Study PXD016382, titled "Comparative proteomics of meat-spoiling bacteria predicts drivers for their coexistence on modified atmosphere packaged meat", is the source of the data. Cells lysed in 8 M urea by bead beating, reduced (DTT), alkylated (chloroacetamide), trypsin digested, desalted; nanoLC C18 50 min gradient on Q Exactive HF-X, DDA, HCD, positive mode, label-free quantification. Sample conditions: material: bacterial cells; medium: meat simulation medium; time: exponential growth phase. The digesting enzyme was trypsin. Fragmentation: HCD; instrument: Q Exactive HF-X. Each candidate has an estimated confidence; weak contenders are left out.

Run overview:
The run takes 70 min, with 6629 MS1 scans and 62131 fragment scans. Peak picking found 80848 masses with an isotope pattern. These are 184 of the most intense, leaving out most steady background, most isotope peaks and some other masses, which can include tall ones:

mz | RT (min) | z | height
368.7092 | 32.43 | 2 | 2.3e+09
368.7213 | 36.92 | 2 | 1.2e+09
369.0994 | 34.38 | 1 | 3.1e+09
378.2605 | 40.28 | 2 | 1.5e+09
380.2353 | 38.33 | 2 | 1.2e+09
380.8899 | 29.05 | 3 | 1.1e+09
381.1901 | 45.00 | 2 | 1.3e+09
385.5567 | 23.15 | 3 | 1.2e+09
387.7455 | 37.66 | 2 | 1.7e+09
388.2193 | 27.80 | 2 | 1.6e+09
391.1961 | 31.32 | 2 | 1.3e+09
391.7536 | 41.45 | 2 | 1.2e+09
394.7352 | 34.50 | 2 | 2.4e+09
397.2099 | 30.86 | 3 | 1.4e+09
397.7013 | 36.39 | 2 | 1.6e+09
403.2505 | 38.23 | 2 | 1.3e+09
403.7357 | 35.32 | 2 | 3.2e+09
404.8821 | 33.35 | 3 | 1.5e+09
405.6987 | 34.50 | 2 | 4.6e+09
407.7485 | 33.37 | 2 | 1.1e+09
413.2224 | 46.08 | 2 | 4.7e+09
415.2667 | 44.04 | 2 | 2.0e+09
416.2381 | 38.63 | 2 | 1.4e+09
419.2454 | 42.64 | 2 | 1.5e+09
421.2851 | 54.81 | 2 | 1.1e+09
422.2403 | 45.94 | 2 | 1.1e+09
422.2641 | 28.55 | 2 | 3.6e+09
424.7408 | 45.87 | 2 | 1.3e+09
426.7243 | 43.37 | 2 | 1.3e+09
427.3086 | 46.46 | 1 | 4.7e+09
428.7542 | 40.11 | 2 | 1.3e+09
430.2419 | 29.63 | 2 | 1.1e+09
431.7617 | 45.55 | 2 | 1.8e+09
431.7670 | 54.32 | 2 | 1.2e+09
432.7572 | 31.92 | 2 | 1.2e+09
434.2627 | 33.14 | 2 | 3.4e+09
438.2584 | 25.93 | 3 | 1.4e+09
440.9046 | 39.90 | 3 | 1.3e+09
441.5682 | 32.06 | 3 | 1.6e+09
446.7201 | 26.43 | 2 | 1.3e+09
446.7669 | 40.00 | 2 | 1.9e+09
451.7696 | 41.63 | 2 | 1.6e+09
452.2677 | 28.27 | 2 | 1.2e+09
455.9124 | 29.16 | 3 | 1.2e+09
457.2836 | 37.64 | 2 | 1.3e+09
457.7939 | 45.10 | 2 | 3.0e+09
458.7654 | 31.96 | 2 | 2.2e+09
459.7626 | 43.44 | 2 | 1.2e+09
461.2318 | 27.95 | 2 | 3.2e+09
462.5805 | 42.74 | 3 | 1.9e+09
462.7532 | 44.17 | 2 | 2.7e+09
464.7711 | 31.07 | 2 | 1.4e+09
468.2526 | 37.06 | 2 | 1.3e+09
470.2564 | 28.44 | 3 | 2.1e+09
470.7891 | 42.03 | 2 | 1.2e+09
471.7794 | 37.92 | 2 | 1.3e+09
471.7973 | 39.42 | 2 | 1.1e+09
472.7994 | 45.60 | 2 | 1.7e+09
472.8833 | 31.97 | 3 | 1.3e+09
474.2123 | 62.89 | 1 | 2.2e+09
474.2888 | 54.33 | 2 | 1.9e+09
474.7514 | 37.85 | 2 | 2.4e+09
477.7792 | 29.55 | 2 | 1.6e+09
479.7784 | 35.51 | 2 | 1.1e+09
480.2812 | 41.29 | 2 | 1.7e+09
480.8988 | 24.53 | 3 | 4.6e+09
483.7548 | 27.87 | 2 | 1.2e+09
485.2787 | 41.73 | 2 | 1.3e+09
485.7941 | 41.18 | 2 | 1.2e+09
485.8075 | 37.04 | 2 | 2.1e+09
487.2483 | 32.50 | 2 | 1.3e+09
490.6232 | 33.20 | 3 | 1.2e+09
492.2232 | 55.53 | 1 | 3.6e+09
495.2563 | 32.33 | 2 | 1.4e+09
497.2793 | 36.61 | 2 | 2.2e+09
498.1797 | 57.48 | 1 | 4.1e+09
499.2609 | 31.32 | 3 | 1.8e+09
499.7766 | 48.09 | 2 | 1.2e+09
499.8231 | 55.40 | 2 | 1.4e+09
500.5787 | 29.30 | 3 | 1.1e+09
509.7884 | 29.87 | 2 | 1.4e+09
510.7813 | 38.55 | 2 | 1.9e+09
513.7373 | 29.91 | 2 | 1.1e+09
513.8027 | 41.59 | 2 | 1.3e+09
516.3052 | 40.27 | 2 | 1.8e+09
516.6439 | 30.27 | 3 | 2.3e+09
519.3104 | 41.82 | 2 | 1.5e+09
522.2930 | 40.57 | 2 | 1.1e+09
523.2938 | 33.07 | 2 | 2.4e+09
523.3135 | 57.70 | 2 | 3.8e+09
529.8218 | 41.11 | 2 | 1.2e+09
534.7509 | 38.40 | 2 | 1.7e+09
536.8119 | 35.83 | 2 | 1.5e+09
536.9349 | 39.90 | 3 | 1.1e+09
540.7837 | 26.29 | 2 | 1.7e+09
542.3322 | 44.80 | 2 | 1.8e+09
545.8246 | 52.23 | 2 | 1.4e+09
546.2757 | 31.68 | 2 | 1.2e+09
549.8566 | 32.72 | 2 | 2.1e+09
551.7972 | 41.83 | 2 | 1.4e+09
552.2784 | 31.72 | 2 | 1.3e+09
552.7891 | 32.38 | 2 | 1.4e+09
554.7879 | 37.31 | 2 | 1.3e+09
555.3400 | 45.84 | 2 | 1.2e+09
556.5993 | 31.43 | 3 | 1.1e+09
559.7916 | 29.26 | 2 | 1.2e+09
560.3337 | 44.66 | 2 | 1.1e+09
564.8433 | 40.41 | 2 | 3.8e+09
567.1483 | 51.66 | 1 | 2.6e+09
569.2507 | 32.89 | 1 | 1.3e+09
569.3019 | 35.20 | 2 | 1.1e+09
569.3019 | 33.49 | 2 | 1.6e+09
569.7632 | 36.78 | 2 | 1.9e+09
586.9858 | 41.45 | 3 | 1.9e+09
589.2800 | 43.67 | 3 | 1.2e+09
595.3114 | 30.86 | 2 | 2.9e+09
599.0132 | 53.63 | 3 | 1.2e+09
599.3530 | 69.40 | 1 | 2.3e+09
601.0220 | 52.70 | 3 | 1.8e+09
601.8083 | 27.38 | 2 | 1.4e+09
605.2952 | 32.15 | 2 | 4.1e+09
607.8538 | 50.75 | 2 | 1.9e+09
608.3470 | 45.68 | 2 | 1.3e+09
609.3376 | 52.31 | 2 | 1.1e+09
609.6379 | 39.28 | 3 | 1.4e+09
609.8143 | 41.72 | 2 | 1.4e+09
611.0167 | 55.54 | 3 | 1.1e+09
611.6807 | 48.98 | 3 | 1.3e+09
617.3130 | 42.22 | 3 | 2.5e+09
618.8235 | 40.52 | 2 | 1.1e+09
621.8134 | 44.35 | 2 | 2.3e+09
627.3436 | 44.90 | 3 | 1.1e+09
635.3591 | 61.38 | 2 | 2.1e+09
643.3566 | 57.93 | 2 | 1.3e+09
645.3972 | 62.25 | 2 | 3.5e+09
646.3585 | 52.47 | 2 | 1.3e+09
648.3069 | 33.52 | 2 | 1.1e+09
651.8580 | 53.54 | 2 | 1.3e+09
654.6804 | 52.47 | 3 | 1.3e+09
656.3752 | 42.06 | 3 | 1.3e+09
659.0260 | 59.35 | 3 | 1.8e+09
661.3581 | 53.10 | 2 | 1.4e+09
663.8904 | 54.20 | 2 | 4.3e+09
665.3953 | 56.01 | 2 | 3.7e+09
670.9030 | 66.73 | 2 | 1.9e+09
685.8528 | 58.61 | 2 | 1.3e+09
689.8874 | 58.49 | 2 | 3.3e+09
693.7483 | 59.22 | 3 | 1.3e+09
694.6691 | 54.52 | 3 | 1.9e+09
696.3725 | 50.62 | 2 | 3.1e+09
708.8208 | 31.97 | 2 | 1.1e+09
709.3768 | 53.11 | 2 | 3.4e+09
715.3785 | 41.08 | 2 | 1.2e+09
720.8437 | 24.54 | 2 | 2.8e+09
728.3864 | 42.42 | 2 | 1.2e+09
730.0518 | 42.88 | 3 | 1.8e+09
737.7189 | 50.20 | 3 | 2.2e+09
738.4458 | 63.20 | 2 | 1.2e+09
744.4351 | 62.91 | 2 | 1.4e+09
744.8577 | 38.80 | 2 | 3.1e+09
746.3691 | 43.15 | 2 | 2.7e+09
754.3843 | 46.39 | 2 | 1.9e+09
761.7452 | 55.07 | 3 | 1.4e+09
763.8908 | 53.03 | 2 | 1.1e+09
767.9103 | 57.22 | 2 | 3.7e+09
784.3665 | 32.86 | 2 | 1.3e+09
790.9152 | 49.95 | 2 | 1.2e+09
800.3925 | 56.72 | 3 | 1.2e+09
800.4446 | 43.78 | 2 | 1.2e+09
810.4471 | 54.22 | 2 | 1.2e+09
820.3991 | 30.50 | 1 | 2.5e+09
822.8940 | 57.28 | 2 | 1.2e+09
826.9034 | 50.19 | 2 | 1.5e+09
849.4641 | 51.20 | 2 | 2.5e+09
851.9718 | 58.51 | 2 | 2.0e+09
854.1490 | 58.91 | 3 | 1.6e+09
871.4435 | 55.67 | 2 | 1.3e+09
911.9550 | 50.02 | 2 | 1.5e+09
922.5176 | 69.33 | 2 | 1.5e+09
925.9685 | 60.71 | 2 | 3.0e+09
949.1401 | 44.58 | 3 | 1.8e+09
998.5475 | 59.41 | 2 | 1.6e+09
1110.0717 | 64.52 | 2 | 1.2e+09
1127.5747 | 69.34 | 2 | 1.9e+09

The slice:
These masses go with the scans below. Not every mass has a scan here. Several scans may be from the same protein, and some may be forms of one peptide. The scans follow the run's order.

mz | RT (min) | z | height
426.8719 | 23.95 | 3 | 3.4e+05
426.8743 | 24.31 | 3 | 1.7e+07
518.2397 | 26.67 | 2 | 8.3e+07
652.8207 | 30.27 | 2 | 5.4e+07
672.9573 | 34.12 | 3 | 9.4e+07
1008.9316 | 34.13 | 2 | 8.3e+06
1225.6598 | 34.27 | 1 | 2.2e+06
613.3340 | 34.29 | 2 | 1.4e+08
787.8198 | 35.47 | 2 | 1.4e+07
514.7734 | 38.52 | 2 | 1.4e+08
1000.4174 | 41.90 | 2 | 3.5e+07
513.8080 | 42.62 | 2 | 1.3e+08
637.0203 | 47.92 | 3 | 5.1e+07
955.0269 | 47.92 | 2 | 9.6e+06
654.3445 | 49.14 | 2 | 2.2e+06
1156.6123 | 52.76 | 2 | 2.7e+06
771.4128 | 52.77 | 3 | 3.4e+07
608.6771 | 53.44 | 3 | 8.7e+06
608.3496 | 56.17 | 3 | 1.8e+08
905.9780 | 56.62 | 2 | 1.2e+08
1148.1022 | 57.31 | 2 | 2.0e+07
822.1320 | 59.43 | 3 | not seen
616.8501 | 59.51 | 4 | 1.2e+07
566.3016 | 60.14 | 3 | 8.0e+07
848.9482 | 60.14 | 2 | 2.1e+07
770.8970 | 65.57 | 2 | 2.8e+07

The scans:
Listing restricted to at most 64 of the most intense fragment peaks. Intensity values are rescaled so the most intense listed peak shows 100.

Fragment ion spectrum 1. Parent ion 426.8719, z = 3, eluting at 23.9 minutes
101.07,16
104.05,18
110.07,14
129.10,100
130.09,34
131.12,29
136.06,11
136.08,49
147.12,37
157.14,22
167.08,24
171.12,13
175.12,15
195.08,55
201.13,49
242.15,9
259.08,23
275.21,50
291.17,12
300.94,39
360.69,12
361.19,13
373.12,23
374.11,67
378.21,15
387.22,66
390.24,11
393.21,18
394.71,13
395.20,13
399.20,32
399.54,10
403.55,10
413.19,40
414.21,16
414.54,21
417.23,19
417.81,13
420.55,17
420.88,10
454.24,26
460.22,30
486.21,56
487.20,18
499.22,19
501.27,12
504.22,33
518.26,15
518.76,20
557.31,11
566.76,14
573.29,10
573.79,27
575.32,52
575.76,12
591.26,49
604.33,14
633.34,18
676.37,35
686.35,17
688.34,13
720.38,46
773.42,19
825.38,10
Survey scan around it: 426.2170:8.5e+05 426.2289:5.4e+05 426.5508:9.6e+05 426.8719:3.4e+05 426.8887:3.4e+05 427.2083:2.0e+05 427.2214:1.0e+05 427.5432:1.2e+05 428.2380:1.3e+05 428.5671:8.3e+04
Ranking:
1. SRSEMPHYSGK	high
From: Glutamate--tRNA ligase (gltX, A0AAW9K4M5)
Peak annotations: y1 = 147.12; y3 = 291.17; y4 = 454.24; b4 = 460.22; b5 = 591.26; b7 = 825.38; b7 2+ = 413.19; b10 2+ = 566.76; y1-H2O = 129.10; y1-NH3 = 130.09; y5-H2O = 573.29; b8-NH3 2+ = 486.21; imm M = 104.05; imm H = 110.07; imm Y = 136.08
Likely interfering peptide: QM[Oxidation]DLPTGQDKK, 3+, precursor 426.22. Ions: y2 = 275.21; y3 = 390.24; b4 = 504.22; y5 = 575.32; y6 = 676.37; y7 = 773.42

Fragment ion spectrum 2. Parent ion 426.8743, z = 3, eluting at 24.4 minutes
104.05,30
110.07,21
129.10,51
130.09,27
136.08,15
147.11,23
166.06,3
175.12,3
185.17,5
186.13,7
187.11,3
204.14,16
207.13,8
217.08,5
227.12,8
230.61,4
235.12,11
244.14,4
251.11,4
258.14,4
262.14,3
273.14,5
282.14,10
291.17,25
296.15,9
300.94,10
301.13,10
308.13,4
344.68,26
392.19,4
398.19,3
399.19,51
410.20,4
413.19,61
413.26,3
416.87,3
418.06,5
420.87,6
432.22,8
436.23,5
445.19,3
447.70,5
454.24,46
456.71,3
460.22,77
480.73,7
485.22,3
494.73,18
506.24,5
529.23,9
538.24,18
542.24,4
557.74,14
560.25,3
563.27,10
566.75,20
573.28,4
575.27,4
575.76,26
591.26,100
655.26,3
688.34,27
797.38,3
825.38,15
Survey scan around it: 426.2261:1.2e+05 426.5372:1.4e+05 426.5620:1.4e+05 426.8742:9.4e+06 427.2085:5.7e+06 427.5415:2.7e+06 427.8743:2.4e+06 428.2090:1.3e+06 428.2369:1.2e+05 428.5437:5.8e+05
Same precursor as scan 1 and at about the same time. The peaks in common include that scan's b4, b5, b7, b7 2+, b10 2+, y1, y3 and y4.
Ranking:
1. SRSEMPHYSGK	very high
From: Glutamate--tRNA ligase (gltX, A0AAW9K4M5)
Peak annotations: y1 = 147.11; y2 = 204.14; y3 = 291.17; y4 = 454.24; y5 2+ = 296.15; y6 2+ = 344.68; y7 2+ = 410.20; b2 = 244.14; b4 = 460.22; b4 2+ = 230.61; b5 = 591.26; b7 = 825.38; b7 2+ = 413.19; b8 2+ = 494.73; b9 2+ = 538.24; b10 2+ = 566.75; y1-H2O = 129.10; y1-NH3 = 130.09; y2-H2O = 186.13; y2-NH3 = 187.11; y4-H2O = 436.23; b2-NH3 = 227.12; b9-H2O 2+ = 529.23; b10-H2O 2+ = 557.74; a4 = 432.22; a5 = 563.27; a7 = 797.38; p-H2O 3+ = 420.87; PH-CO internal = 207.13; SE internal = 217.08; PH internal = 235.12; YS internal = 251.11; HY-CO internal = 273.14; HY internal = 301.13; YSG internal = 308.13; HYSG internal = 445.19; PHYS internal = 485.22; PHYSG internal = 542.24; imm M = 104.05; imm H = 110.07; imm Y = 136.08

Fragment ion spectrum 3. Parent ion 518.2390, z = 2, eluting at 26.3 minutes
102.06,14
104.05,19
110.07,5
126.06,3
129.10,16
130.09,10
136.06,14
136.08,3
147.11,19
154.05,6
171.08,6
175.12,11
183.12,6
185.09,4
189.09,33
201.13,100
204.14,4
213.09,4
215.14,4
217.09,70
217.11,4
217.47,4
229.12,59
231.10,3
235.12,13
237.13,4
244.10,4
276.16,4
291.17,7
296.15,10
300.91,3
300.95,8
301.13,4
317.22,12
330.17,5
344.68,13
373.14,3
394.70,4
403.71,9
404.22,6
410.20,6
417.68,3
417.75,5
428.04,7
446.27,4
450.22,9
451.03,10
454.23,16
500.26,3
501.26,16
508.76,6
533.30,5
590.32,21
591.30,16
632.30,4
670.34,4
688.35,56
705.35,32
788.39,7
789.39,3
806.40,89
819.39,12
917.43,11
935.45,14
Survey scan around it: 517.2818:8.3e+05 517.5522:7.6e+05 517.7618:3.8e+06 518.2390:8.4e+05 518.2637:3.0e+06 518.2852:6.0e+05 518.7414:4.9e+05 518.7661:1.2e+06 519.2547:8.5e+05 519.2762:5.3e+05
Against scan 1, the neutral mass is about 243.13 Da lighter. Shared peaks include that scan's y1, y3 and y4. Moved by the same mass: scan 1's b4 to 217.09 (b2 here).
Ranking:
1. SEMPHYSGK	very high
From: Glutamate--tRNA ligase (gltX, A0AAW9K4M5)
Peak annotations: y1 = 147.11; y2 = 204.14; y3 = 291.17; y4 = 454.23; y5 = 591.30; y5 2+ = 296.15; y6 = 688.35; y6 2+ = 344.68; y7 = 819.39; y7 2+ = 410.20; b2 = 217.09; y1-H2O = 129.10; y1-NH3 = 130.09; y6-H2O = 670.34; a2 = 189.09; imm E = 102.06; imm M = 104.05; imm H = 110.07; imm Y = 136.08

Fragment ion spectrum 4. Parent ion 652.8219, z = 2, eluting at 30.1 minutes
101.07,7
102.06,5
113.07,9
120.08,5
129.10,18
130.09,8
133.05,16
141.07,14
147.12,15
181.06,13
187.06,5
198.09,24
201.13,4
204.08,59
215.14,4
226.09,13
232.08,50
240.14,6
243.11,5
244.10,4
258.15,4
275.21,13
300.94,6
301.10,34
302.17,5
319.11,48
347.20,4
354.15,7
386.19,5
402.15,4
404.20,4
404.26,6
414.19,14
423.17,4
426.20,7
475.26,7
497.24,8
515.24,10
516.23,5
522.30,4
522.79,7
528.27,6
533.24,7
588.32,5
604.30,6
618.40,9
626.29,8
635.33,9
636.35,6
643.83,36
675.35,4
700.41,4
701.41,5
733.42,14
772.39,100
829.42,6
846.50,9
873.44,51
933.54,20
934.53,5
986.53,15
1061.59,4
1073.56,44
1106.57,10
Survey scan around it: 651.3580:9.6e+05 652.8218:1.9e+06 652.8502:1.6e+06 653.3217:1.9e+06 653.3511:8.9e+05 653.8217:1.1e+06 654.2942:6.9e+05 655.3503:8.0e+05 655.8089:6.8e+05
Ranking:
1. C[Carbamidomethyl]ASLTPAEQAEK	very high
From: Glutamate--tRNA ligase (gltX, A0AAW9K4M5)
Peak annotations: y1 = 147.12; y3 = 347.20; y4 = 475.26; y5 = 604.30; y6 = 675.35; y7 = 772.39; y8 = 873.44; y9 = 986.53; y10 = 1073.56; b2 = 232.08; b3 = 319.11; b5 = 533.24; y1-H2O = 129.10; y1-NH3 = 130.09; y2-H2O = 258.15; b3-H2O = 301.10; b4-H2O = 414.19; b5-H2O = 515.24; a1 = 133.05; a2 = 204.08; SL internal = 201.13; LT internal = 215.14; SLT internal = 302.17; PAEQ internal = 426.20; PAEQAE internal = 626.29; imm Q = 101.07; imm E = 102.06
Likely interfering peptide: ENQSLDTIEKK, 2+, precursor 652.85. Ions: b2 = 244.10; y2 = 275.21; y3 = 404.26; y6 = 733.42; y7 = 846.50; y8 = 933.54

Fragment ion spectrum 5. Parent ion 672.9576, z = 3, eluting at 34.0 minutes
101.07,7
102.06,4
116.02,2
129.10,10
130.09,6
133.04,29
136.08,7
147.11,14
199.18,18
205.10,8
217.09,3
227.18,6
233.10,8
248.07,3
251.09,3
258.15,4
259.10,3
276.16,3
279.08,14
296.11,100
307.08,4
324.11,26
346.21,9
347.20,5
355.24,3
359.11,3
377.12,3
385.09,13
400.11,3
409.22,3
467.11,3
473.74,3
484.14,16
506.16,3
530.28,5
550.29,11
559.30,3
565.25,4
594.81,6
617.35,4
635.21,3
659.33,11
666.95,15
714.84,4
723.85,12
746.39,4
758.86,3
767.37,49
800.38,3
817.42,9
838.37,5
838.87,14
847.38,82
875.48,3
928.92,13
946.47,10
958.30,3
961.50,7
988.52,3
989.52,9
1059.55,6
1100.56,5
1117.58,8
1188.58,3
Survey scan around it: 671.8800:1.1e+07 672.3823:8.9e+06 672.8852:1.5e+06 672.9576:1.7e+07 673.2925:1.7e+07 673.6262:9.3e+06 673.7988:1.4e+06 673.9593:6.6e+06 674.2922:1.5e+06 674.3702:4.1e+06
Ranking:
1. C[Carbamidomethyl]YC[Carbamidomethyl]SEEELEAERDAQK	very high
From: Glutamate--tRNA ligase (gltX, A0AAW9K4M5)
Peak annotations: y1 = 147.11; y3 = 346.21; y5 = 617.35; y6 = 746.39; y7 = 817.42; y7 2+ = 409.22; y8 = 946.47; y8 2+ = 473.74; y9 = 1059.55; y9 2+ = 530.28; y10 2+ = 594.81; y11 2+ = 659.33; y12 2+ = 723.85; y13 2+ = 767.37; y14 2+ = 847.38; y14 3+ = 565.25; y15 2+ = 928.92; b2 = 324.11; b3 = 484.14; b7 = 958.30; y1-H2O = 129.10; y1-NH3 = 130.09; y2-NH3 = 258.15; y12-H2O 2+ = 714.84; y13-NH3 2+ = 758.86; y14-H2O 2+ = 838.37; y14-NH3 2+ = 838.87; a1 = 133.04; a2 = 296.11; p-H2O 3+ = 666.95; SE internal = 217.09; C[Carbamidomethyl]S internal = 248.07; EE internal = 259.10; C[Carbamidomethyl]SE-H2O internal = 359.11; C[Carbamidomethyl]SE internal = 377.12; C[Carbamidomethyl]SEE internal = 506.16; imm Q = 101.07; imm E = 102.06; imm Y = 136.08

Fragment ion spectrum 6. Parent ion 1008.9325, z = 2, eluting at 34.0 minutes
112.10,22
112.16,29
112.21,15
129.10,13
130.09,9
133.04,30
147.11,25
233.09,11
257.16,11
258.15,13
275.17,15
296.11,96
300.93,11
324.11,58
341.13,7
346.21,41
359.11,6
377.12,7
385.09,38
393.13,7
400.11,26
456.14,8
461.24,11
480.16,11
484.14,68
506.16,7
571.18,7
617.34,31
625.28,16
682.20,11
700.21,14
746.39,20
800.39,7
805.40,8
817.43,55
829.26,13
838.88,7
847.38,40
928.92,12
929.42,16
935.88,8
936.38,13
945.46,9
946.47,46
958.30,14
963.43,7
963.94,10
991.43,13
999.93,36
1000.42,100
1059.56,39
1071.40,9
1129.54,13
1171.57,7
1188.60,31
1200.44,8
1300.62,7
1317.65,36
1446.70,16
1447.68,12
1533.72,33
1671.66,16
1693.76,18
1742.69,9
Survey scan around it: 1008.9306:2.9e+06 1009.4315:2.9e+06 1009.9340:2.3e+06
Same neutral mass as scan 5, in a different charge state and at about the same time. Recurring here: scan 5's y3, y5, y6, y7, y8, y9, y14 2+ and y15 2+.
Ranking:
1. C[Carbamidomethyl]YC[Carbamidomethyl]SEEELEAERDAQK	very high
From: Glutamate--tRNA ligase (gltX, A0AAW9K4M5)
Peak annotations: y1 = 147.11; y2 = 275.17; y3 = 346.21; y4 = 461.24; y5 = 617.34; y6 = 746.39; y7 = 817.43; y8 = 946.47; y9 = 1059.56; y10 = 1188.60; y11 = 1317.65; y12 = 1446.70; y13 = 1533.72; y14 = 1693.76; y14 2+ = 847.38; y15 2+ = 928.92; b2 = 324.11; b3 = 484.14; b4 = 571.18; b5 = 700.21; b6 = 829.26; b7 = 958.30; b8 = 1071.40; b9 = 1200.44; b13 = 1671.66; b14 = 1742.69; b15 2+ = 935.88; y1-H2O = 129.10; y1-NH3 = 130.09; y2-H2O = 257.16; y2-NH3 = 258.15; y7-NH3 = 800.39; y10-NH3 = 1171.57; y11-NH3 = 1300.62; b5-H2O = 682.20; a1 = 133.04; a2 = 296.11; a3 = 456.14; p-H2O 2+ = 999.93; p-NH3 2+ = 1000.42; C[Carbamidomethyl]SE-H2O internal = 359.11; C[Carbamidomethyl]SE internal = 377.12; C[Carbamidomethyl]SEE internal = 506.16; y15 2+ iso1 = 929.42; b15 2+ iso1 = 936.38

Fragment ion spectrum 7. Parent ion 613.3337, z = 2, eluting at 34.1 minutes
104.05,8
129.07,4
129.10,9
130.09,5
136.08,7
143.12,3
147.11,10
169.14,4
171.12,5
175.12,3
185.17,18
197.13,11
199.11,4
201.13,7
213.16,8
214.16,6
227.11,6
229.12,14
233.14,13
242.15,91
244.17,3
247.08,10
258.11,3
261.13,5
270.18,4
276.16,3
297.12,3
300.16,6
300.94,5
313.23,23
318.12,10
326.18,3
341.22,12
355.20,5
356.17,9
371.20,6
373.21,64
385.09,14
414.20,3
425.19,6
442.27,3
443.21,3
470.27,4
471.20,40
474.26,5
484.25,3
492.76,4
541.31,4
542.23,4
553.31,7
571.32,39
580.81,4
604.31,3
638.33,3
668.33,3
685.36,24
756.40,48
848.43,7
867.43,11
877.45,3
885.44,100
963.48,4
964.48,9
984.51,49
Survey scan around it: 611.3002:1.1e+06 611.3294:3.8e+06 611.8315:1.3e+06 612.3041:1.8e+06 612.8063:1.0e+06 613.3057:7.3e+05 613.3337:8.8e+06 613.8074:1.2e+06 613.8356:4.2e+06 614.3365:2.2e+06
Ranking:
1. AGLVEANPTPEK	very high
From: Glutamate--tRNA ligase (gltX, A0AAW9K4M5)
Peak annotations: y1 = 147.11; y2 = 276.16; y3 = 373.21; y4 = 474.26; y5 = 571.32; y6 = 685.36; y7 = 756.40; y8 = 885.44; y9 = 984.51; y9 2+ = 492.76; b2 = 129.07; b3 = 242.15; b4 = 341.22; b5 = 470.27; b6 = 541.31; y1-H2O = 129.10; y1-NH3 = 130.09; y3-H2O = 355.20; y5-H2O = 553.31; y6-NH3 = 668.33; y8-H2O = 867.43; y9-NH3 2+ = 484.25; b7-NH3 = 638.33; a3 = 214.16; a4 = 313.23; a5 = 442.27; GL-CO internal = 143.12; GL internal = 171.12; LV-CO internal = 185.17; PT internal = 199.11; VE-CO internal = 201.13; LV internal = 213.16; PE internal = 227.11; VE internal = 229.12; GLV internal = 270.18; VEA internal = 300.16

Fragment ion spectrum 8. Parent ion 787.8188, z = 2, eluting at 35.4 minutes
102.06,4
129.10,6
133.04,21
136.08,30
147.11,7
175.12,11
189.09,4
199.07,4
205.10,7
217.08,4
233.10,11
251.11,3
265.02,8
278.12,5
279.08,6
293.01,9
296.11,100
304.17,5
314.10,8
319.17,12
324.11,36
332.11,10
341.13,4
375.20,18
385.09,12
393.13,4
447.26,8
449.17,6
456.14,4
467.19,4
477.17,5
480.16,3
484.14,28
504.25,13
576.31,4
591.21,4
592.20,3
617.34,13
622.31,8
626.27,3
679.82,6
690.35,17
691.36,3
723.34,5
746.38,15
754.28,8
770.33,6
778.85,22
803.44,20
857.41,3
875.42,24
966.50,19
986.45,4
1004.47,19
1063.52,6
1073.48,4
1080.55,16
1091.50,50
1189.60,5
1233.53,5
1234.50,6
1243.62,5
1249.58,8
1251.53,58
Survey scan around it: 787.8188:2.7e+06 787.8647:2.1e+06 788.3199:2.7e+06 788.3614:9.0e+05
Relative to scan 6, the neutral mass is about 442.23 Da lighter. Shared peaks include scan 6's b2 and b3. Shifted by that mass: that scan's y5 to 175.12 (y1 here), y6 to 304.17 (y2 here), y7 to 375.20 (y3 here), y8 to 504.25 (y4 here), y9 to 617.34 (y5 here).
Ranking:
1. C[Carbamidomethyl]YC[Carbamidomethyl]SEEELEAER	very high
From: Glutamate--tRNA ligase (gltX, A0AAW9K4M5)
Peak annotations: y1 = 175.12; y2 = 304.17; y3 = 375.20; y4 = 504.25; y5 = 617.34; y6 = 746.38; y7 = 875.42; y8 = 1004.47; y9 = 1091.50; y10 = 1251.53; y10 2+ = 626.27; b2 = 324.11; b3 = 484.14; y7-H2O = 857.41; y8-H2O = 986.45; y9-H2O = 1073.48; y10-H2O = 1233.53; y10-NH3 = 1234.50; a1 = 133.04; a2 = 296.11; a3 = 456.14; SE-CO internal = 189.09; SE-H2O internal = 199.07; SE internal = 217.08; imm E = 102.06; imm Y = 136.08

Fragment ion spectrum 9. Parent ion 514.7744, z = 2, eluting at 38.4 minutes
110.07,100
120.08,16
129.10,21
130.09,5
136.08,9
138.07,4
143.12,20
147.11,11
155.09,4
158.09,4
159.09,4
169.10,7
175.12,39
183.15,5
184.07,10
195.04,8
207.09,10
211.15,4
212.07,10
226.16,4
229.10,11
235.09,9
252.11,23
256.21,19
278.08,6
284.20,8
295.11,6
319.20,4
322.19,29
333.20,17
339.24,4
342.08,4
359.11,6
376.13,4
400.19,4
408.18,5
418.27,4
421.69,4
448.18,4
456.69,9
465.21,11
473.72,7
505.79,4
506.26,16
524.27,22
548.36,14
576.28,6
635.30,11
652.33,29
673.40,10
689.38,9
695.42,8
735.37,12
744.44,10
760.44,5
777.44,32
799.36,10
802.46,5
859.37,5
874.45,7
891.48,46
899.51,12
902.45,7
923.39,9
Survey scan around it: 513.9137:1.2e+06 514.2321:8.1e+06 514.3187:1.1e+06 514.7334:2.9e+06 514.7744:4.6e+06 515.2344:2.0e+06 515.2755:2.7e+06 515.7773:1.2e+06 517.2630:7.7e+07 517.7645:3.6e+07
Ranking:
1. HNGGDFILR	very high
From: Glutamate--tRNA ligase (gltX, A0AAW9K4M5)
Peak annotations: y1 = 175.12; y4 = 548.36; y7 = 777.44; y8 = 891.48; b2 = 252.11; y1-NH3 = 158.09; y8-NH3 = 874.45; b2-NH3 = 235.09; p-NH3 2+ = 506.26; NGG internal = 229.10; imm H = 110.07; imm F = 120.08

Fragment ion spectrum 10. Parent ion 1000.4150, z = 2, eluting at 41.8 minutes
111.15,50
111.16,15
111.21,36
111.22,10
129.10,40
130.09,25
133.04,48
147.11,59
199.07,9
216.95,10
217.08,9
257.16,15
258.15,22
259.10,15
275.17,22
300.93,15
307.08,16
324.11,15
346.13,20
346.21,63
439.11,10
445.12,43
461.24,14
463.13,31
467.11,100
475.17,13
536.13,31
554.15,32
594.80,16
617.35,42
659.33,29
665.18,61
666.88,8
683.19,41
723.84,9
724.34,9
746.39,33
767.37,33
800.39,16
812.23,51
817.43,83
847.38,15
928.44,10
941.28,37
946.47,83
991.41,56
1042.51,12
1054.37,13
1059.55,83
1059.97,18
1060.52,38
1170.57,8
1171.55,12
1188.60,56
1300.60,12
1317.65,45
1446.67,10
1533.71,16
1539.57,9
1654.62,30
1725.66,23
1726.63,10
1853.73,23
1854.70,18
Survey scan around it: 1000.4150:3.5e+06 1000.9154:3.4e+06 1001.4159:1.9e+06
Against scan 6, the neutral mass is about 17.04 Da lighter. Shared peaks include scan 6's y6, y7, y8, y9, y10, y11, y13 and y14 2+. Shifted by that mass: that scan's b2 to 307.08, b3 to 467.11, b4 to 554.15, b5 to 683.19, b6 to 812.23.
Ranking:
1. C[Pyro-carbamidomethyl]YC[Carbamidomethyl]SEEELEAERDAQK	moderate
From: Glutamate--tRNA ligase (gltX, A0AAW9K4M5), if the peptide is right
Peak annotations: y1 = 147.11; y2 = 275.17; y3 = 346.21; y4 = 461.24; y5 = 617.35; y6 = 746.39; y7 = 817.43; y8 = 946.47; y9 = 1059.55; y10 = 1188.60; y10 2+ = 594.80; y11 = 1317.65; y11 2+ = 659.33; y12 2+ = 723.84; y13 = 1533.71; y13 2+ = 767.37; y14 2+ = 847.38; b2 = 307.08; b3 = 467.11; b4 = 554.15; b5 = 683.19; b6 = 812.23; b7 = 941.28; b8 = 1054.37; b13 = 1654.62; b14 = 1725.66; b15 = 1853.73; y1-H2O = 129.10; y1-NH3 = 130.09; y2-H2O = 257.16; y2-NH3 = 258.15; y11-NH3 = 1300.60; b4-H2O = 536.13; b5-H2O = 665.18; a3 = 439.11; p-H2O 2+ = 991.41; SE-H2O internal = 199.07; SE internal = 217.08; EE internal = 259.10; YC[Carbamidomethyl] internal = 324.11; SEE internal = 346.13; SEEE internal = 475.17; imm C(cam) = 133.04; y12 2+ iso1 = 724.34

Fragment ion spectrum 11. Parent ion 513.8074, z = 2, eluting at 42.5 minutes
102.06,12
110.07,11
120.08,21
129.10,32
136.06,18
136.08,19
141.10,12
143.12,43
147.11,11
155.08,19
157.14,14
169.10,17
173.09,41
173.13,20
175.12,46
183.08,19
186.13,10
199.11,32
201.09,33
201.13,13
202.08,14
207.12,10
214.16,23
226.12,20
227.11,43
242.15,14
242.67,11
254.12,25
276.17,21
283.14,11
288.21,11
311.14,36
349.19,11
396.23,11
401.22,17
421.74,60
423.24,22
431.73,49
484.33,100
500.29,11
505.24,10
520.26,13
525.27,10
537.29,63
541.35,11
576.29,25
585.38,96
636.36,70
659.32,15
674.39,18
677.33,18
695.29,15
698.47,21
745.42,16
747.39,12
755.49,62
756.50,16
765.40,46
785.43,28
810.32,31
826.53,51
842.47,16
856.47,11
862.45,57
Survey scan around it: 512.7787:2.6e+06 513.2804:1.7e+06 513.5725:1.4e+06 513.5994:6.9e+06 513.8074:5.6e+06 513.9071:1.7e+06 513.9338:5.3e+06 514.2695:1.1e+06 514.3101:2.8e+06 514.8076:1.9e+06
Ranking:
1. EAAGLTPVIR	very high
From: Glutamate--tRNA ligase (gltX, A0AAW9K4M5)
Peak annotations: y1 = 175.12; y2 = 288.21; y4 = 484.33; y5 = 585.38; y6 = 698.47; y7 = 755.49; y8 = 826.53; b2 = 201.09; b2-H2O = 183.08; b3-H2O = 254.12; b4-H2O = 311.14; b6-H2O = 525.27; a1 = 102.06; a2 = 173.09; AGL internal = 242.15
Likely interfering peptide: NKDFATPEVNFTR, 3+, precursor 513.60. Ions: y2 = 276.17; y3 = 423.24; b4 = 505.24; y4 = 537.29; b5 = 576.29; y5 = 636.36; b6 = 677.33; y6 = 765.40; y7 = 862.45

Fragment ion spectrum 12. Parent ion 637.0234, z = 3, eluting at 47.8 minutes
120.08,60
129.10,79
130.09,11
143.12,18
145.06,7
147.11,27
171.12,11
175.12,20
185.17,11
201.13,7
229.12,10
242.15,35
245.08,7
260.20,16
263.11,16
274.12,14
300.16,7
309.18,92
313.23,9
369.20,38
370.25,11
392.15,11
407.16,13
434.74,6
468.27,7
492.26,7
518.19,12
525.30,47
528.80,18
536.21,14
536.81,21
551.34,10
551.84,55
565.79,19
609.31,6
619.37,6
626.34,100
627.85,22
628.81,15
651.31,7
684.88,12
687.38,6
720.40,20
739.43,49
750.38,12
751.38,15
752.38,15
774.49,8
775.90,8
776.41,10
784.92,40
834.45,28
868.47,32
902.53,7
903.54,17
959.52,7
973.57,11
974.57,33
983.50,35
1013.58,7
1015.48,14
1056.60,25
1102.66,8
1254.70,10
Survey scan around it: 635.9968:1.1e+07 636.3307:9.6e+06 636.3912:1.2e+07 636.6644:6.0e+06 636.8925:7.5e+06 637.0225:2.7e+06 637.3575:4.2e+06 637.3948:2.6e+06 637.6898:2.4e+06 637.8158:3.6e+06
Relative to scan 7, the neutral mass is about 683.40 Da heavier. Recurring here: scan 7's b3. Moved by the same mass, divided by the ion's charge: scan 7's y3 to 1056.60 (y8 here), y5 to 1254.70 (y10 here), y9 2+ to 834.45 (y14 2+ here).
Ranking:
1. AGLVEANPTPEKIEWVR	high
From: Glutamate--tRNA ligase (gltX, A0AAW9K4M5)
Peak annotations: y1 = 175.12; y8 = 1056.60; y8 2+ = 528.80; y10 = 1254.70; y10 2+ = 627.85; y11 2+ = 684.88; y12 2+ = 720.40; y13 2+ = 784.92; y14 2+ = 834.45; b3 = 242.15

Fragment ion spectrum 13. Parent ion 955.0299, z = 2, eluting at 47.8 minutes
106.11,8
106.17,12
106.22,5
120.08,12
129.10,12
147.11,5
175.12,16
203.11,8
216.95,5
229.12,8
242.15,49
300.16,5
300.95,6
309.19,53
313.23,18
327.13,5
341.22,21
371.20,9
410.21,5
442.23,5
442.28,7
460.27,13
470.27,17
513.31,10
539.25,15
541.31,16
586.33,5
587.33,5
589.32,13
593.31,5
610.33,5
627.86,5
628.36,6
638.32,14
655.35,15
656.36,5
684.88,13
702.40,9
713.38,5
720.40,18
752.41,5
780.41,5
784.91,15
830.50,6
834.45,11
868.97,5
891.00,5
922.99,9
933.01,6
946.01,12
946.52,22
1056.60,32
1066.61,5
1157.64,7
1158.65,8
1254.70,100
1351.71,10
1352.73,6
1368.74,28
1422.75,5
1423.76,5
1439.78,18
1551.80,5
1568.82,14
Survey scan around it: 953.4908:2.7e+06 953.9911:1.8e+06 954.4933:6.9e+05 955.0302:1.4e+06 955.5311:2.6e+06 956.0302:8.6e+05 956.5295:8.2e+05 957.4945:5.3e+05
Same neutral mass as scan 12, at another charge and at about the same time. Shared peaks include scan 12's y1, y8, y10, y10 2+, y11 2+, y12 2+, y13 2+ and y14 2+.
Ranking:
1. AGLVEANPTPEKIEWVR	very high
From: Glutamate--tRNA ligase (gltX, A0AAW9K4M5)
Peak annotations: y1 = 175.12; y3 = 460.27; y4 = 589.32; y5 = 702.40; y6 = 830.50; y8 = 1056.60; y9 = 1157.64; y10 = 1254.70; y10 2+ = 627.86; y11 = 1368.74; y11 2+ = 684.88; y12 = 1439.78; y12 2+ = 720.40; y13 = 1568.82; y13 2+ = 784.91; y14 2+ = 834.45; y15 2+ = 891.00; b3 = 242.15; b4 = 341.22; b5 = 470.27; b6 = 541.31; b7 = 655.35; b8 = 752.41; y11-NH3 = 1351.71; y12-NH3 = 1422.75; y13-NH3 = 1551.80; b7-NH3 = 638.32; a4 = 313.23; a6 = 513.31; p-NH3 2+ = 946.52; VE internal = 229.12; VEA internal = 300.16; NPTP internal = 410.21; y10 2+ iso1 = 628.36; y9 iso1 = 1158.65; y12-NH3 iso1 = 1423.76

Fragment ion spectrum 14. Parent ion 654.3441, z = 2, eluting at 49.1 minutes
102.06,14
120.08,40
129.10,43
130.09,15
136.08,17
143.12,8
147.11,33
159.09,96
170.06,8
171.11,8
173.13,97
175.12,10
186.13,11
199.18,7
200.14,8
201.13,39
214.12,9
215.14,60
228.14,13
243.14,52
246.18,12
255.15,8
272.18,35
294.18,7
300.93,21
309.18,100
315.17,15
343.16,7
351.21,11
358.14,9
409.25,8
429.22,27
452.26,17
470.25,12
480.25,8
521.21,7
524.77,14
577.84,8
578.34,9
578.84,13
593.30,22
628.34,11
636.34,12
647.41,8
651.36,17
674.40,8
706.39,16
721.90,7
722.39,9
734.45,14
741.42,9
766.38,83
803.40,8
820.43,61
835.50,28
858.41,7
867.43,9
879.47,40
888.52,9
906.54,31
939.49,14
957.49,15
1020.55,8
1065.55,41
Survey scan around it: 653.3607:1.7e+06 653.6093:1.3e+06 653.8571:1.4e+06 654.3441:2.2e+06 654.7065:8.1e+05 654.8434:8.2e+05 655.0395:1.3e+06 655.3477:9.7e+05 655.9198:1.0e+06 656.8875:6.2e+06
Ranking:
1. LEWIN[Deamidated]NQYVK	high
From: Glutamate--tRNA ligase (gltX, A0AAW9K4M5)
Peak annotations: y1 = 147.11; y2 = 246.18; y3 = 409.25; y5 = 651.36; y6 = 766.38; y7 = 879.47; y8 = 1065.55; b2 = 243.14; b3 = 429.22; y1-H2O = 129.10; y1-NH3 = 130.09; y8-NH3 2+ = 524.77; a2 = 215.14; IN[Deamidated]N internal = 343.16; N[Deamidated]NQ internal = 358.14; N[Deamidated]NQY internal = 521.21; imm E = 102.06; imm Y = 136.08; imm W = 159.09

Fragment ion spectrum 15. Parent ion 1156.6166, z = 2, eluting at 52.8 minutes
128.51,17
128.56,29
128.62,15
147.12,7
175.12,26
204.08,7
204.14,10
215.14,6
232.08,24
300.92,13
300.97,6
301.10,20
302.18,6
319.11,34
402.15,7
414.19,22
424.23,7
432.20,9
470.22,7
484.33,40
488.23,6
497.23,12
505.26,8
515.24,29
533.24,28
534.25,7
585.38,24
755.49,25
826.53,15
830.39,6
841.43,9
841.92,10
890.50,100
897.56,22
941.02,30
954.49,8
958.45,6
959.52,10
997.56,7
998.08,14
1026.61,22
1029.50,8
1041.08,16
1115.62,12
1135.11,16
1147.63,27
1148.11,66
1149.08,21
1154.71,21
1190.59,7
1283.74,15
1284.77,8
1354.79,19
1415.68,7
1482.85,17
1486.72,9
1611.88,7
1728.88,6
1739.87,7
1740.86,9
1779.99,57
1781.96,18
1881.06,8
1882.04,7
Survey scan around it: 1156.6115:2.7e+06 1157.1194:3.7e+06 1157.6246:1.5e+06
Relative to scan 4, this peptide measures about 1007.59 Da heavier. Recurring here: that scan's b2, b3 and b5. Shifted by that mass: that scan's y1 to 1154.71 (y11 here), y3 to 1354.79 (y13 here), y4 to 1482.85 (y14 here), y5 to 1611.88 (y15 here), y7 to 1779.99 (y17 here).
Ranking:
1. C[Carbamidomethyl]ASLTPAEQAEKEAAGLTPVIR	very high
From: Glutamate--tRNA ligase (gltX, A0AAW9K4M5)
Peak annotations: y1 = 175.12; y4 = 484.33; y5 = 585.38; y7 = 755.49; y8 = 826.53; y9 = 897.56; y10 = 1026.61; y11 = 1154.71; y12 = 1283.74; y13 = 1354.79; y14 = 1482.85; y15 = 1611.88; y17 = 1779.99; y17 2+ = 890.50; y18 = 1881.06; y18 2+ = 941.02; y19 2+ = 997.56; y20 2+ = 1041.08; b2 = 232.08; b3 = 319.11; b4 = 432.20; b5 = 533.24; b8 = 830.39; b9 = 958.45; b13 = 1415.68; b14 = 1486.72; b3-H2O = 301.10; b4-H2O = 414.19; b5-H2O = 515.24; b19-H2O 2+ = 954.49; a2 = 204.08; a5 = 505.26; p-NH3 2+ = 1148.11; LT internal = 215.14; SLT internal = 302.18

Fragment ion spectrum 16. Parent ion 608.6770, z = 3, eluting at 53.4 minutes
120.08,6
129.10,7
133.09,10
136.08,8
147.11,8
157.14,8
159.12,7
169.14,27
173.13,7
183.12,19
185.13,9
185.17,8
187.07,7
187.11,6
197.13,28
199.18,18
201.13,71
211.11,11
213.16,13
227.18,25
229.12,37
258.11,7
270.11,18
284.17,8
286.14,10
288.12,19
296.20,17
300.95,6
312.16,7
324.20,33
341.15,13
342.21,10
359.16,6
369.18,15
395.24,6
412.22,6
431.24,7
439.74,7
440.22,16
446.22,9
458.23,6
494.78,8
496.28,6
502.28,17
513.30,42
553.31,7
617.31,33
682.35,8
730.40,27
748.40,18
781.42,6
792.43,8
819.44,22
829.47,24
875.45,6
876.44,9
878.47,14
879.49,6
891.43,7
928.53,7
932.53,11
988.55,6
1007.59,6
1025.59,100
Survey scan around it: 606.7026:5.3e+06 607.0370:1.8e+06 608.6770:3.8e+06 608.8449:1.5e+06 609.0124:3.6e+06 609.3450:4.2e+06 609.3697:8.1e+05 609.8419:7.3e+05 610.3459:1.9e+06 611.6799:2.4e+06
Ranking:
1. EVLAGETVPVVLN[Deamidated]AFHK	very high
From: Glutamate--tRNA ligase (gltX, A0AAW9K4M5)
Peak annotations: y1 = 147.11; y2 = 284.17; y3 = 431.24; y4 = 502.28; y5 = 617.31; y6 = 730.40; y7 = 829.47; y8 = 928.53; y9 = 1025.59; y9 2+ = 513.30; b2 = 229.12; b3 = 342.21; y1-H2O = 129.10; b2-H2O = 211.11; b3-H2O = 324.20; b7-H2O = 682.35; b8-H2O = 781.42; b9-H2O = 878.47; a2 = 201.13; LA-CO internal = 157.14; VP-CO internal = 169.14; LA internal = 185.13; VL-CO internal = 185.17; GE internal = 187.07; VP internal = 197.13; VL internal = 213.16; AGE internal = 258.11; GET-H2O internal = 270.11; GET internal = 288.12; VPV internal = 296.20; imm F = 120.08

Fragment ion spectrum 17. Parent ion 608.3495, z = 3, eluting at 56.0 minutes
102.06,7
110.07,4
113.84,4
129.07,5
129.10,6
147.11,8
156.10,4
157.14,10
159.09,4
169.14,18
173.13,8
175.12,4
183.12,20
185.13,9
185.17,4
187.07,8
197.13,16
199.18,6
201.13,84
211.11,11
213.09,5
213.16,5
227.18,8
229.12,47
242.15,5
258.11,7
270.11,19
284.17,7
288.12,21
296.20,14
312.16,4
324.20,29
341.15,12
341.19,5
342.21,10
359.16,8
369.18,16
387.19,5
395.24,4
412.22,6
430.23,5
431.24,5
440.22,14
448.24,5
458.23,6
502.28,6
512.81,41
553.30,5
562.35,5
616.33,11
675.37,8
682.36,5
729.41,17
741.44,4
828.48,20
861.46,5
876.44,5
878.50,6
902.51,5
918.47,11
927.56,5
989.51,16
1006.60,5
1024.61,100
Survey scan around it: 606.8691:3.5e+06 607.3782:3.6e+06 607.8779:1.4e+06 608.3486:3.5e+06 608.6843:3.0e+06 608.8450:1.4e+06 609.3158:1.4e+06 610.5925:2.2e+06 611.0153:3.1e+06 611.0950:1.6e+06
Compared with scan 16, this peptide measures about 0.98 Da lighter. Recurring here: that scan's b2, b3, y1, y2, y3 and y4. Shifted by that mass: that scan's y5 to 616.33, y6 to 729.41, y7 to 828.48, y8 to 927.56, y9 to 1024.61.
Ranking:
1. EVLAGETVPVVLNAFHK	very high
From: Glutamate--tRNA ligase (gltX, A0AAW9K4M5)
Peak annotations: y1 = 147.11; y2 = 284.17; y3 = 431.24; y4 = 502.28; y5 = 616.33; y6 = 729.41; y7 = 828.48; y8 = 927.56; y9 = 1024.61; y9 2+ = 512.81; y10 2+ = 562.35; b2 = 229.12; b3 = 342.21; y1-H2O = 129.10; b2-H2O = 211.11; b3-H2O = 324.20; a1 = 102.06; a2 = 201.13; AG internal = 129.07; LA-CO internal = 157.14; VP-CO internal = 169.14; LA internal = 185.13; VL-CO internal = 185.17; GE internal = 187.07; VP internal = 197.13; VL internal = 213.16; LAG internal = 242.15; AGE internal = 258.11; GET-H2O internal = 270.11; GET internal = 288.12; VPV internal = 296.20; GETV internal = 387.19; imm H = 110.07

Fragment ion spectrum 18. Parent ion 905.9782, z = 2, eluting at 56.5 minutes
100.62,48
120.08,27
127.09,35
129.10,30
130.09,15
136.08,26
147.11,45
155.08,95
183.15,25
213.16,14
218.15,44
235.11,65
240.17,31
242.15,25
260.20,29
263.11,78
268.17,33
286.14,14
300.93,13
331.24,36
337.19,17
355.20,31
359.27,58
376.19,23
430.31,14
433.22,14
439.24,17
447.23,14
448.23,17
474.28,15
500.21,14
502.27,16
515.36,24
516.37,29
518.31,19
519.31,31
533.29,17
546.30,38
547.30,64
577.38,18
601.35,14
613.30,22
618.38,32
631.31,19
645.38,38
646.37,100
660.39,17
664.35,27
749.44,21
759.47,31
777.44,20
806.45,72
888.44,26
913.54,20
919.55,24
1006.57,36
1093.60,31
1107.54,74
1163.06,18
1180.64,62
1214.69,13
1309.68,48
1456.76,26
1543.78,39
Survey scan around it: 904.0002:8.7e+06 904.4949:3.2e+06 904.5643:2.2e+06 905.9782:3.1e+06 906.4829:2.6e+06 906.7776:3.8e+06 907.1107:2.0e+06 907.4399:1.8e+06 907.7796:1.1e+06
Ranking:
1. GPISFESSSIGGDFVIAK	very high
From: Glutamate--tRNA ligase (gltX, A0AAW9K4M5)
Peak annotations: y1 = 147.11; y2 = 218.15; y3 = 331.24; y4 = 430.31; y5 = 577.38; y7 = 749.44; y8 = 806.45; y10 = 1006.57; y11 = 1093.60; y11 2+ = 547.30; y12 = 1180.64; y13 = 1309.68; y14 = 1456.76; y15 = 1543.78; b2 = 155.08; b3 = 268.17; b4 = 355.20; b5 = 502.27; b6 = 631.31; y1-H2O = 129.10; y1-NH3 = 130.09; b4-H2O = 337.19; a2 = 127.09; a3 = 240.17; a5 = 474.28; VI internal = 213.16; SF internal = 235.11; DF internal = 263.11; imm F = 120.08

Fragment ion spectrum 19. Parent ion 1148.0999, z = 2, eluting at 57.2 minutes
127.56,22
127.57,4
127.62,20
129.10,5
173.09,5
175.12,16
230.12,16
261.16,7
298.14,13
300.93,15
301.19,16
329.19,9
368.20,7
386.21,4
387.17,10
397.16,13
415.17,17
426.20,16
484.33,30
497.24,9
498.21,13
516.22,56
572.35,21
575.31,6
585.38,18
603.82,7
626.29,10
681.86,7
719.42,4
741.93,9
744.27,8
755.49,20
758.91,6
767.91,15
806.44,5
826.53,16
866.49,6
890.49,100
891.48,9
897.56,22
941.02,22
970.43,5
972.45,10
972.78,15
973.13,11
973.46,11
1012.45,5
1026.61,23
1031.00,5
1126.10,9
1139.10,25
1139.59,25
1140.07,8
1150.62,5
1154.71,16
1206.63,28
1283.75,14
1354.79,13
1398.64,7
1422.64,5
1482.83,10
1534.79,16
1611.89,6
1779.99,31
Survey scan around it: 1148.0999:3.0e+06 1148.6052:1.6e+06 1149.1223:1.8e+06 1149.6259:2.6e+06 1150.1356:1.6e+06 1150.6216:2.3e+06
Relative to scan 15, the neutral mass is about 17.03 Da lighter. Recurring here: scan 15's y10, y11, y12, y13, y15, y17, y17 2+ and y18 2+. Moved by the same mass: scan 15's b4 to 415.17, b5 to 516.22, b13 to 1398.64.
Ranking:
1. C[Pyro-carbamidomethyl]ASLTPAEQAEKEAAGLTPVIR	moderate
From: Glutamate--tRNA ligase (gltX, A0AAW9K4M5), if the peptide is right
Peak annotations: y1 = 175.12; y4 = 484.33; y5 = 585.38; y7 = 755.49; y8 = 826.53; y9 = 897.56; y10 = 1026.61; y11 = 1154.71; y12 = 1283.75; y13 = 1354.79; y14 2+ = 741.93; y15 = 1611.89; y15 2+ = 806.44; y17 = 1779.99; y17 2+ = 890.49; y18 2+ = 941.02; b4 = 415.17; b5 = 516.22; b10 = 1012.45; b13 = 1398.64; b4-H2O = 397.16; b5-H2O = 498.21; a4 = 387.17; p-H2O 2+ = 1139.10; p-NH3 2+ = 1139.59; PAE internal = 298.14; AEK internal = 329.19; PAEQ internal = 426.20; PAEQA internal = 497.24; PAEQAE internal = 626.29

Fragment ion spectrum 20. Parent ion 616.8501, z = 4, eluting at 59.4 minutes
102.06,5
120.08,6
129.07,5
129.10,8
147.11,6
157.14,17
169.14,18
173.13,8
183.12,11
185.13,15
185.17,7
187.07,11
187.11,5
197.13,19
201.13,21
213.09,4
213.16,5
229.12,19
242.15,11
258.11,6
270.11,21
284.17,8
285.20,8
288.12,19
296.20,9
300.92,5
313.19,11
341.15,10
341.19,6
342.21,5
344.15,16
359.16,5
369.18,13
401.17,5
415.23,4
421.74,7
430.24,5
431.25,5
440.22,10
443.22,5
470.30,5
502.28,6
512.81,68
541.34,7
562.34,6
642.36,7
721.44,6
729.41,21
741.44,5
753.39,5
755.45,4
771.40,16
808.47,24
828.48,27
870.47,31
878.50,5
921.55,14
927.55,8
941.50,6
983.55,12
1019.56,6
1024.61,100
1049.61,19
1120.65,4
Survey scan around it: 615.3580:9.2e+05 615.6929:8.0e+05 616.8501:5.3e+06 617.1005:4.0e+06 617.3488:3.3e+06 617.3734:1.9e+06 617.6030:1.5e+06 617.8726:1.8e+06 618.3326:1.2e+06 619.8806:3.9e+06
Relative to scan 17, the neutral mass is about 641.34 Da heavier. Shared peaks include scan 17's y3, y4, y6, y7, y8, y9, y9 2+ and y10 2+. Moved by the same mass: scan 17's b2 to 870.47 (b8 here), b3 to 983.55 (b9 here).
Ranking:
1. LDDVAKEVLAGETVPVVLNAFHK	very high
From: Glutamate--tRNA ligase (gltX, A0AAW9K4M5)
Peak annotations: y1 = 147.11; y2 = 284.17; y3 = 431.25; y4 = 502.28; y6 = 729.41; y7 = 828.48; y8 = 927.55; y9 = 1024.61; y9 2+ = 512.81; y9 3+ = 342.21; y10 2+ = 562.34; b2 = 229.12; b3 = 344.15; b4 = 443.22; b6 = 642.36; b7 = 771.40; b8 = 870.47; b9 = 983.55; y1-H2O = 129.10; b7-H2O = 753.39; a2 = 201.13; AG internal = 129.07; VP-CO internal = 169.14; VL-CO internal = 185.17; GE internal = 187.07; VP internal = 197.13; VL internal = 213.16; AGE internal = 258.11; GET-H2O internal = 270.11; GET internal = 288.12; VPV internal = 296.20; DDVA internal = 401.17; KEVL internal = 470.30; imm E = 102.06; imm F = 120.08
Likely interfering peptide: LAGALSSFLNIK, 2+, precursor 617.37. Ions: b2 = 185.13; b3 = 242.15; b4 = 313.19; y7 = 808.47; y8 = 921.55; y10 = 1049.61; y11 = 1120.65

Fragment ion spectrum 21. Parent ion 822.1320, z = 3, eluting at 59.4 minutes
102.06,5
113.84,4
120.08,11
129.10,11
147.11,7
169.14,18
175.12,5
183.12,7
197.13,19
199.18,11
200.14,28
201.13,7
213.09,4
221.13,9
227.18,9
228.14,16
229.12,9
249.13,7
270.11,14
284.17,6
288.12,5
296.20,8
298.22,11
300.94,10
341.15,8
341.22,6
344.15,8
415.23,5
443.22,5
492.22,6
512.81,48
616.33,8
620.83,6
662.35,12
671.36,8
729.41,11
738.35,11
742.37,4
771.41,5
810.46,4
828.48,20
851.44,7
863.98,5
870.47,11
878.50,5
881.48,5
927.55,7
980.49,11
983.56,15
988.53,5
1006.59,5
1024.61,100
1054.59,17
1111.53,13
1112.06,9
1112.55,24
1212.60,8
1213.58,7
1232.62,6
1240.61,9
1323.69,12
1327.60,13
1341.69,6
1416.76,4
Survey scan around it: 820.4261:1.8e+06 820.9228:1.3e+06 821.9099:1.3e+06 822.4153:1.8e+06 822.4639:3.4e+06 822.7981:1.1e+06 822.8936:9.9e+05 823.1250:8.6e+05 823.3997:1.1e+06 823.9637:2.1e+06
The same neutral mass as scan 20, in a different charge state and at about the same time. Recurring here: that scan's b9, y1, y2, y6, y7, y8, y9 and y9 2+.
Ranking:
1. LDDVAKEVLAGETVPVVLNAFHK	very high
From: Glutamate--tRNA ligase (gltX, A0AAW9K4M5)
Peak annotations: y1 = 147.11; y2 = 284.17; y5 = 616.33; y6 = 729.41; y7 = 828.48; y8 = 927.55; y9 = 1024.61; y9 2+ = 512.81; b2 = 229.12; b3 = 344.15; b4 = 443.22; b8 = 870.47; b9 = 983.56; b10 = 1054.59; b12 2+ = 620.83; b13 2+ = 671.36; y1-H2O = 129.10; b13-H2O = 1323.69; b13-H2O 2+ = 662.35; a2 = 201.13; a4 = 415.23; VP-CO internal = 169.14; VP internal = 197.13; AK internal = 200.14; LN internal = 228.14; GET-H2O internal = 270.11; GET internal = 288.12; VPV internal = 296.20; VLAG internal = 341.22; imm E = 102.06; imm F = 120.08

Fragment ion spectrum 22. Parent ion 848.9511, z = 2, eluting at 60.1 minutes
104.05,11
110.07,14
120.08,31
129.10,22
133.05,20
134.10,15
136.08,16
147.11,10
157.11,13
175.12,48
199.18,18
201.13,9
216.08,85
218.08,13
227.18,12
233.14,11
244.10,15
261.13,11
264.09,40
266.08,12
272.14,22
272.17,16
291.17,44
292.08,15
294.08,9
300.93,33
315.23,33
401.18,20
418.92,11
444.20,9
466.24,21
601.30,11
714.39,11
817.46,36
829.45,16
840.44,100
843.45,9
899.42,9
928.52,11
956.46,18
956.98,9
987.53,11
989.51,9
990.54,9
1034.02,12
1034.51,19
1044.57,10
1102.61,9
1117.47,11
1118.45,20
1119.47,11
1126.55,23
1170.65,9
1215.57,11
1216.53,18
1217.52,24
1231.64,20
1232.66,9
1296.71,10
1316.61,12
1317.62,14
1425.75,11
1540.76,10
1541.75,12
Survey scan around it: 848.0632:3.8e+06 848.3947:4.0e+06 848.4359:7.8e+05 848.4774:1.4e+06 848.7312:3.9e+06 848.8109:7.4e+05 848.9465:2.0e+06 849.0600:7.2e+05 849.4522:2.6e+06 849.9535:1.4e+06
Ranking:
1. RDESILQFIEQYR	very high
From: Glutamate--tRNA ligase (gltX, A0AAW9K4M5)
Peak annotations: y1 = 175.12; y3 = 466.24; y10 = 1296.71; y11 = 1425.75; y12 = 1540.76; b2 = 272.14; b3 = 401.18; b5 = 601.30; b6 = 714.39; b8 = 989.51; b9 = 1102.61; b10 = 1231.64; y1-H2O = 157.11; p-NH3 2+ = 840.44; imm F = 120.08; imm Y = 136.08

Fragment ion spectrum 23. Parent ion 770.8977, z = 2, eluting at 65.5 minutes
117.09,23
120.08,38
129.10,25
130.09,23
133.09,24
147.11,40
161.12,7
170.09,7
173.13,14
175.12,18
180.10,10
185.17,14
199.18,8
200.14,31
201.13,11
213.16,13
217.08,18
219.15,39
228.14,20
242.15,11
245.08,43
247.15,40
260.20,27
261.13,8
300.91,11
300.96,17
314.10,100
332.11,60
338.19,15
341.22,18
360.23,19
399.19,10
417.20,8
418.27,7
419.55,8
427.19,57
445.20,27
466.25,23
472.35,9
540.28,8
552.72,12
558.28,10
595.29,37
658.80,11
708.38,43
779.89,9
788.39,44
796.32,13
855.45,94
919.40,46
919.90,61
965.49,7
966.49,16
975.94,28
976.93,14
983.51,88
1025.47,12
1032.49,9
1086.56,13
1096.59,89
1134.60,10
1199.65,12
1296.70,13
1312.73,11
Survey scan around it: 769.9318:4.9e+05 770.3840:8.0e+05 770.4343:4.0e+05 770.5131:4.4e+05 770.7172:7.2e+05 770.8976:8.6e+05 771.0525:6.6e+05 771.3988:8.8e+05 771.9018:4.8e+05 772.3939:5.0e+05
Compared with scan 22, the neutral mass is about 156.11 Da lighter. Shared peaks include that scan's y1 and y3. Shifted by that mass: that scan's b3 to 245.08 (b2 here), b5 to 445.20 (b4 here), b6 to 558.28 (b5 here).
Ranking:
1. DESILQFIEQYR	very high
From: Glutamate--tRNA ligase (gltX, A0AAW9K4M5)
Peak annotations: y1 = 175.12; y2 = 338.19; y3 = 466.25; y4 = 595.29; y5 = 708.38; y6 = 855.45; y7 = 983.51; y8 = 1096.59; b2 = 245.08; b3 = 332.11; b4 = 445.20; b5 = 558.28; y7-H2O = 965.49; b3-H2O = 314.10; b4-H2O = 427.19; b5-H2O = 540.28; a2 = 217.08; a4 = 417.20; SI-CO internal = 173.13; SI internal = 201.13; LQ internal = 242.15; imm F = 120.08

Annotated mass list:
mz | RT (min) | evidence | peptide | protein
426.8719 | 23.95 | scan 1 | SRSEMPHYSGK | gltX
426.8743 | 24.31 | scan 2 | SRSEMPHYSGK | gltX
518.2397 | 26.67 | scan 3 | SEMPHYSGK | gltX
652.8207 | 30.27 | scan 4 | C[Carbamidomethyl]ASLTPAEQAEK | gltX
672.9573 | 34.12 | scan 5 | C[Carbamidomethyl]YC[Carbamidomethyl]SEEELEAERDAQK | gltX
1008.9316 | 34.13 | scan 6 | C[Carbamidomethyl]YC[Carbamidomethyl]SEEELEAERDAQK | gltX
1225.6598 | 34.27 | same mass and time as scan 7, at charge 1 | AGLVEANPTPEK | gltX
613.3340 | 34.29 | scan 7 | AGLVEANPTPEK | gltX
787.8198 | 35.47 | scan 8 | C[Carbamidomethyl]YC[Carbamidomethyl]SEEELEAER | gltX
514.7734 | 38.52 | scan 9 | HNGGDFILR | gltX
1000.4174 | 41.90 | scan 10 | C[Pyro-carbamidomethyl]YC[Carbamidomethyl]SEEELEAERDAQK (uncertain) | gltX, if the peptide is right
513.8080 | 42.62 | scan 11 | EAAGLTPVIR | gltX
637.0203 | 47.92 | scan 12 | AGLVEANPTPEKIEWVR | gltX
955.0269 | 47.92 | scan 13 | AGLVEANPTPEKIEWVR | gltX
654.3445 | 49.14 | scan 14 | LEWIN[Deamidated]NQYVK | gltX
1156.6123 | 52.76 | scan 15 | C[Carbamidomethyl]ASLTPAEQAEKEAAGLTPVIR | gltX
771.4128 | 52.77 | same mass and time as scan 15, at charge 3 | C[Carbamidomethyl]ASLTPAEQAEKEAAGLTPVIR | gltX
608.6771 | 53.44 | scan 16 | EVLAGETVPVVLN[Deamidated]AFHK | gltX
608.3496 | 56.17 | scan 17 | EVLAGETVPVVLNAFHK | gltX
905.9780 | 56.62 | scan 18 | GPISFESSSIGGDFVIAK | gltX
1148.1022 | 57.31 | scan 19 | C[Pyro-carbamidomethyl]ASLTPAEQAEKEAAGLTPVIR (uncertain) | gltX, if the peptide is right
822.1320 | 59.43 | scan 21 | LDDVAKEVLAGETVPVVLNAFHK | gltX
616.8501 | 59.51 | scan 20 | LDDVAKEVLAGETVPVVLNAFHK | gltX
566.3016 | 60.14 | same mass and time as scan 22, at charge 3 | RDESILQFIEQYR | gltX
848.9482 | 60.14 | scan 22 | RDESILQFIEQYR | gltX
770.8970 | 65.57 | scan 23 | DESILQFIEQYR | gltX

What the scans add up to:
- Scans 1, 2, 3, 4, 5, 6, 7, 8, 9, 11, 12, 13, 14, 15, 16, 17, 18, 20, 21, 22 and 23: 16 peptides of Glutamate--tRNA ligase (gltX, A0AAW9K4M5). These scans cover residues 34-42, 108-156, 173-190, 258-270, 323-332, 350-366 and 396-418 of its 490 residues. Scans 10 and 19 may belong here too.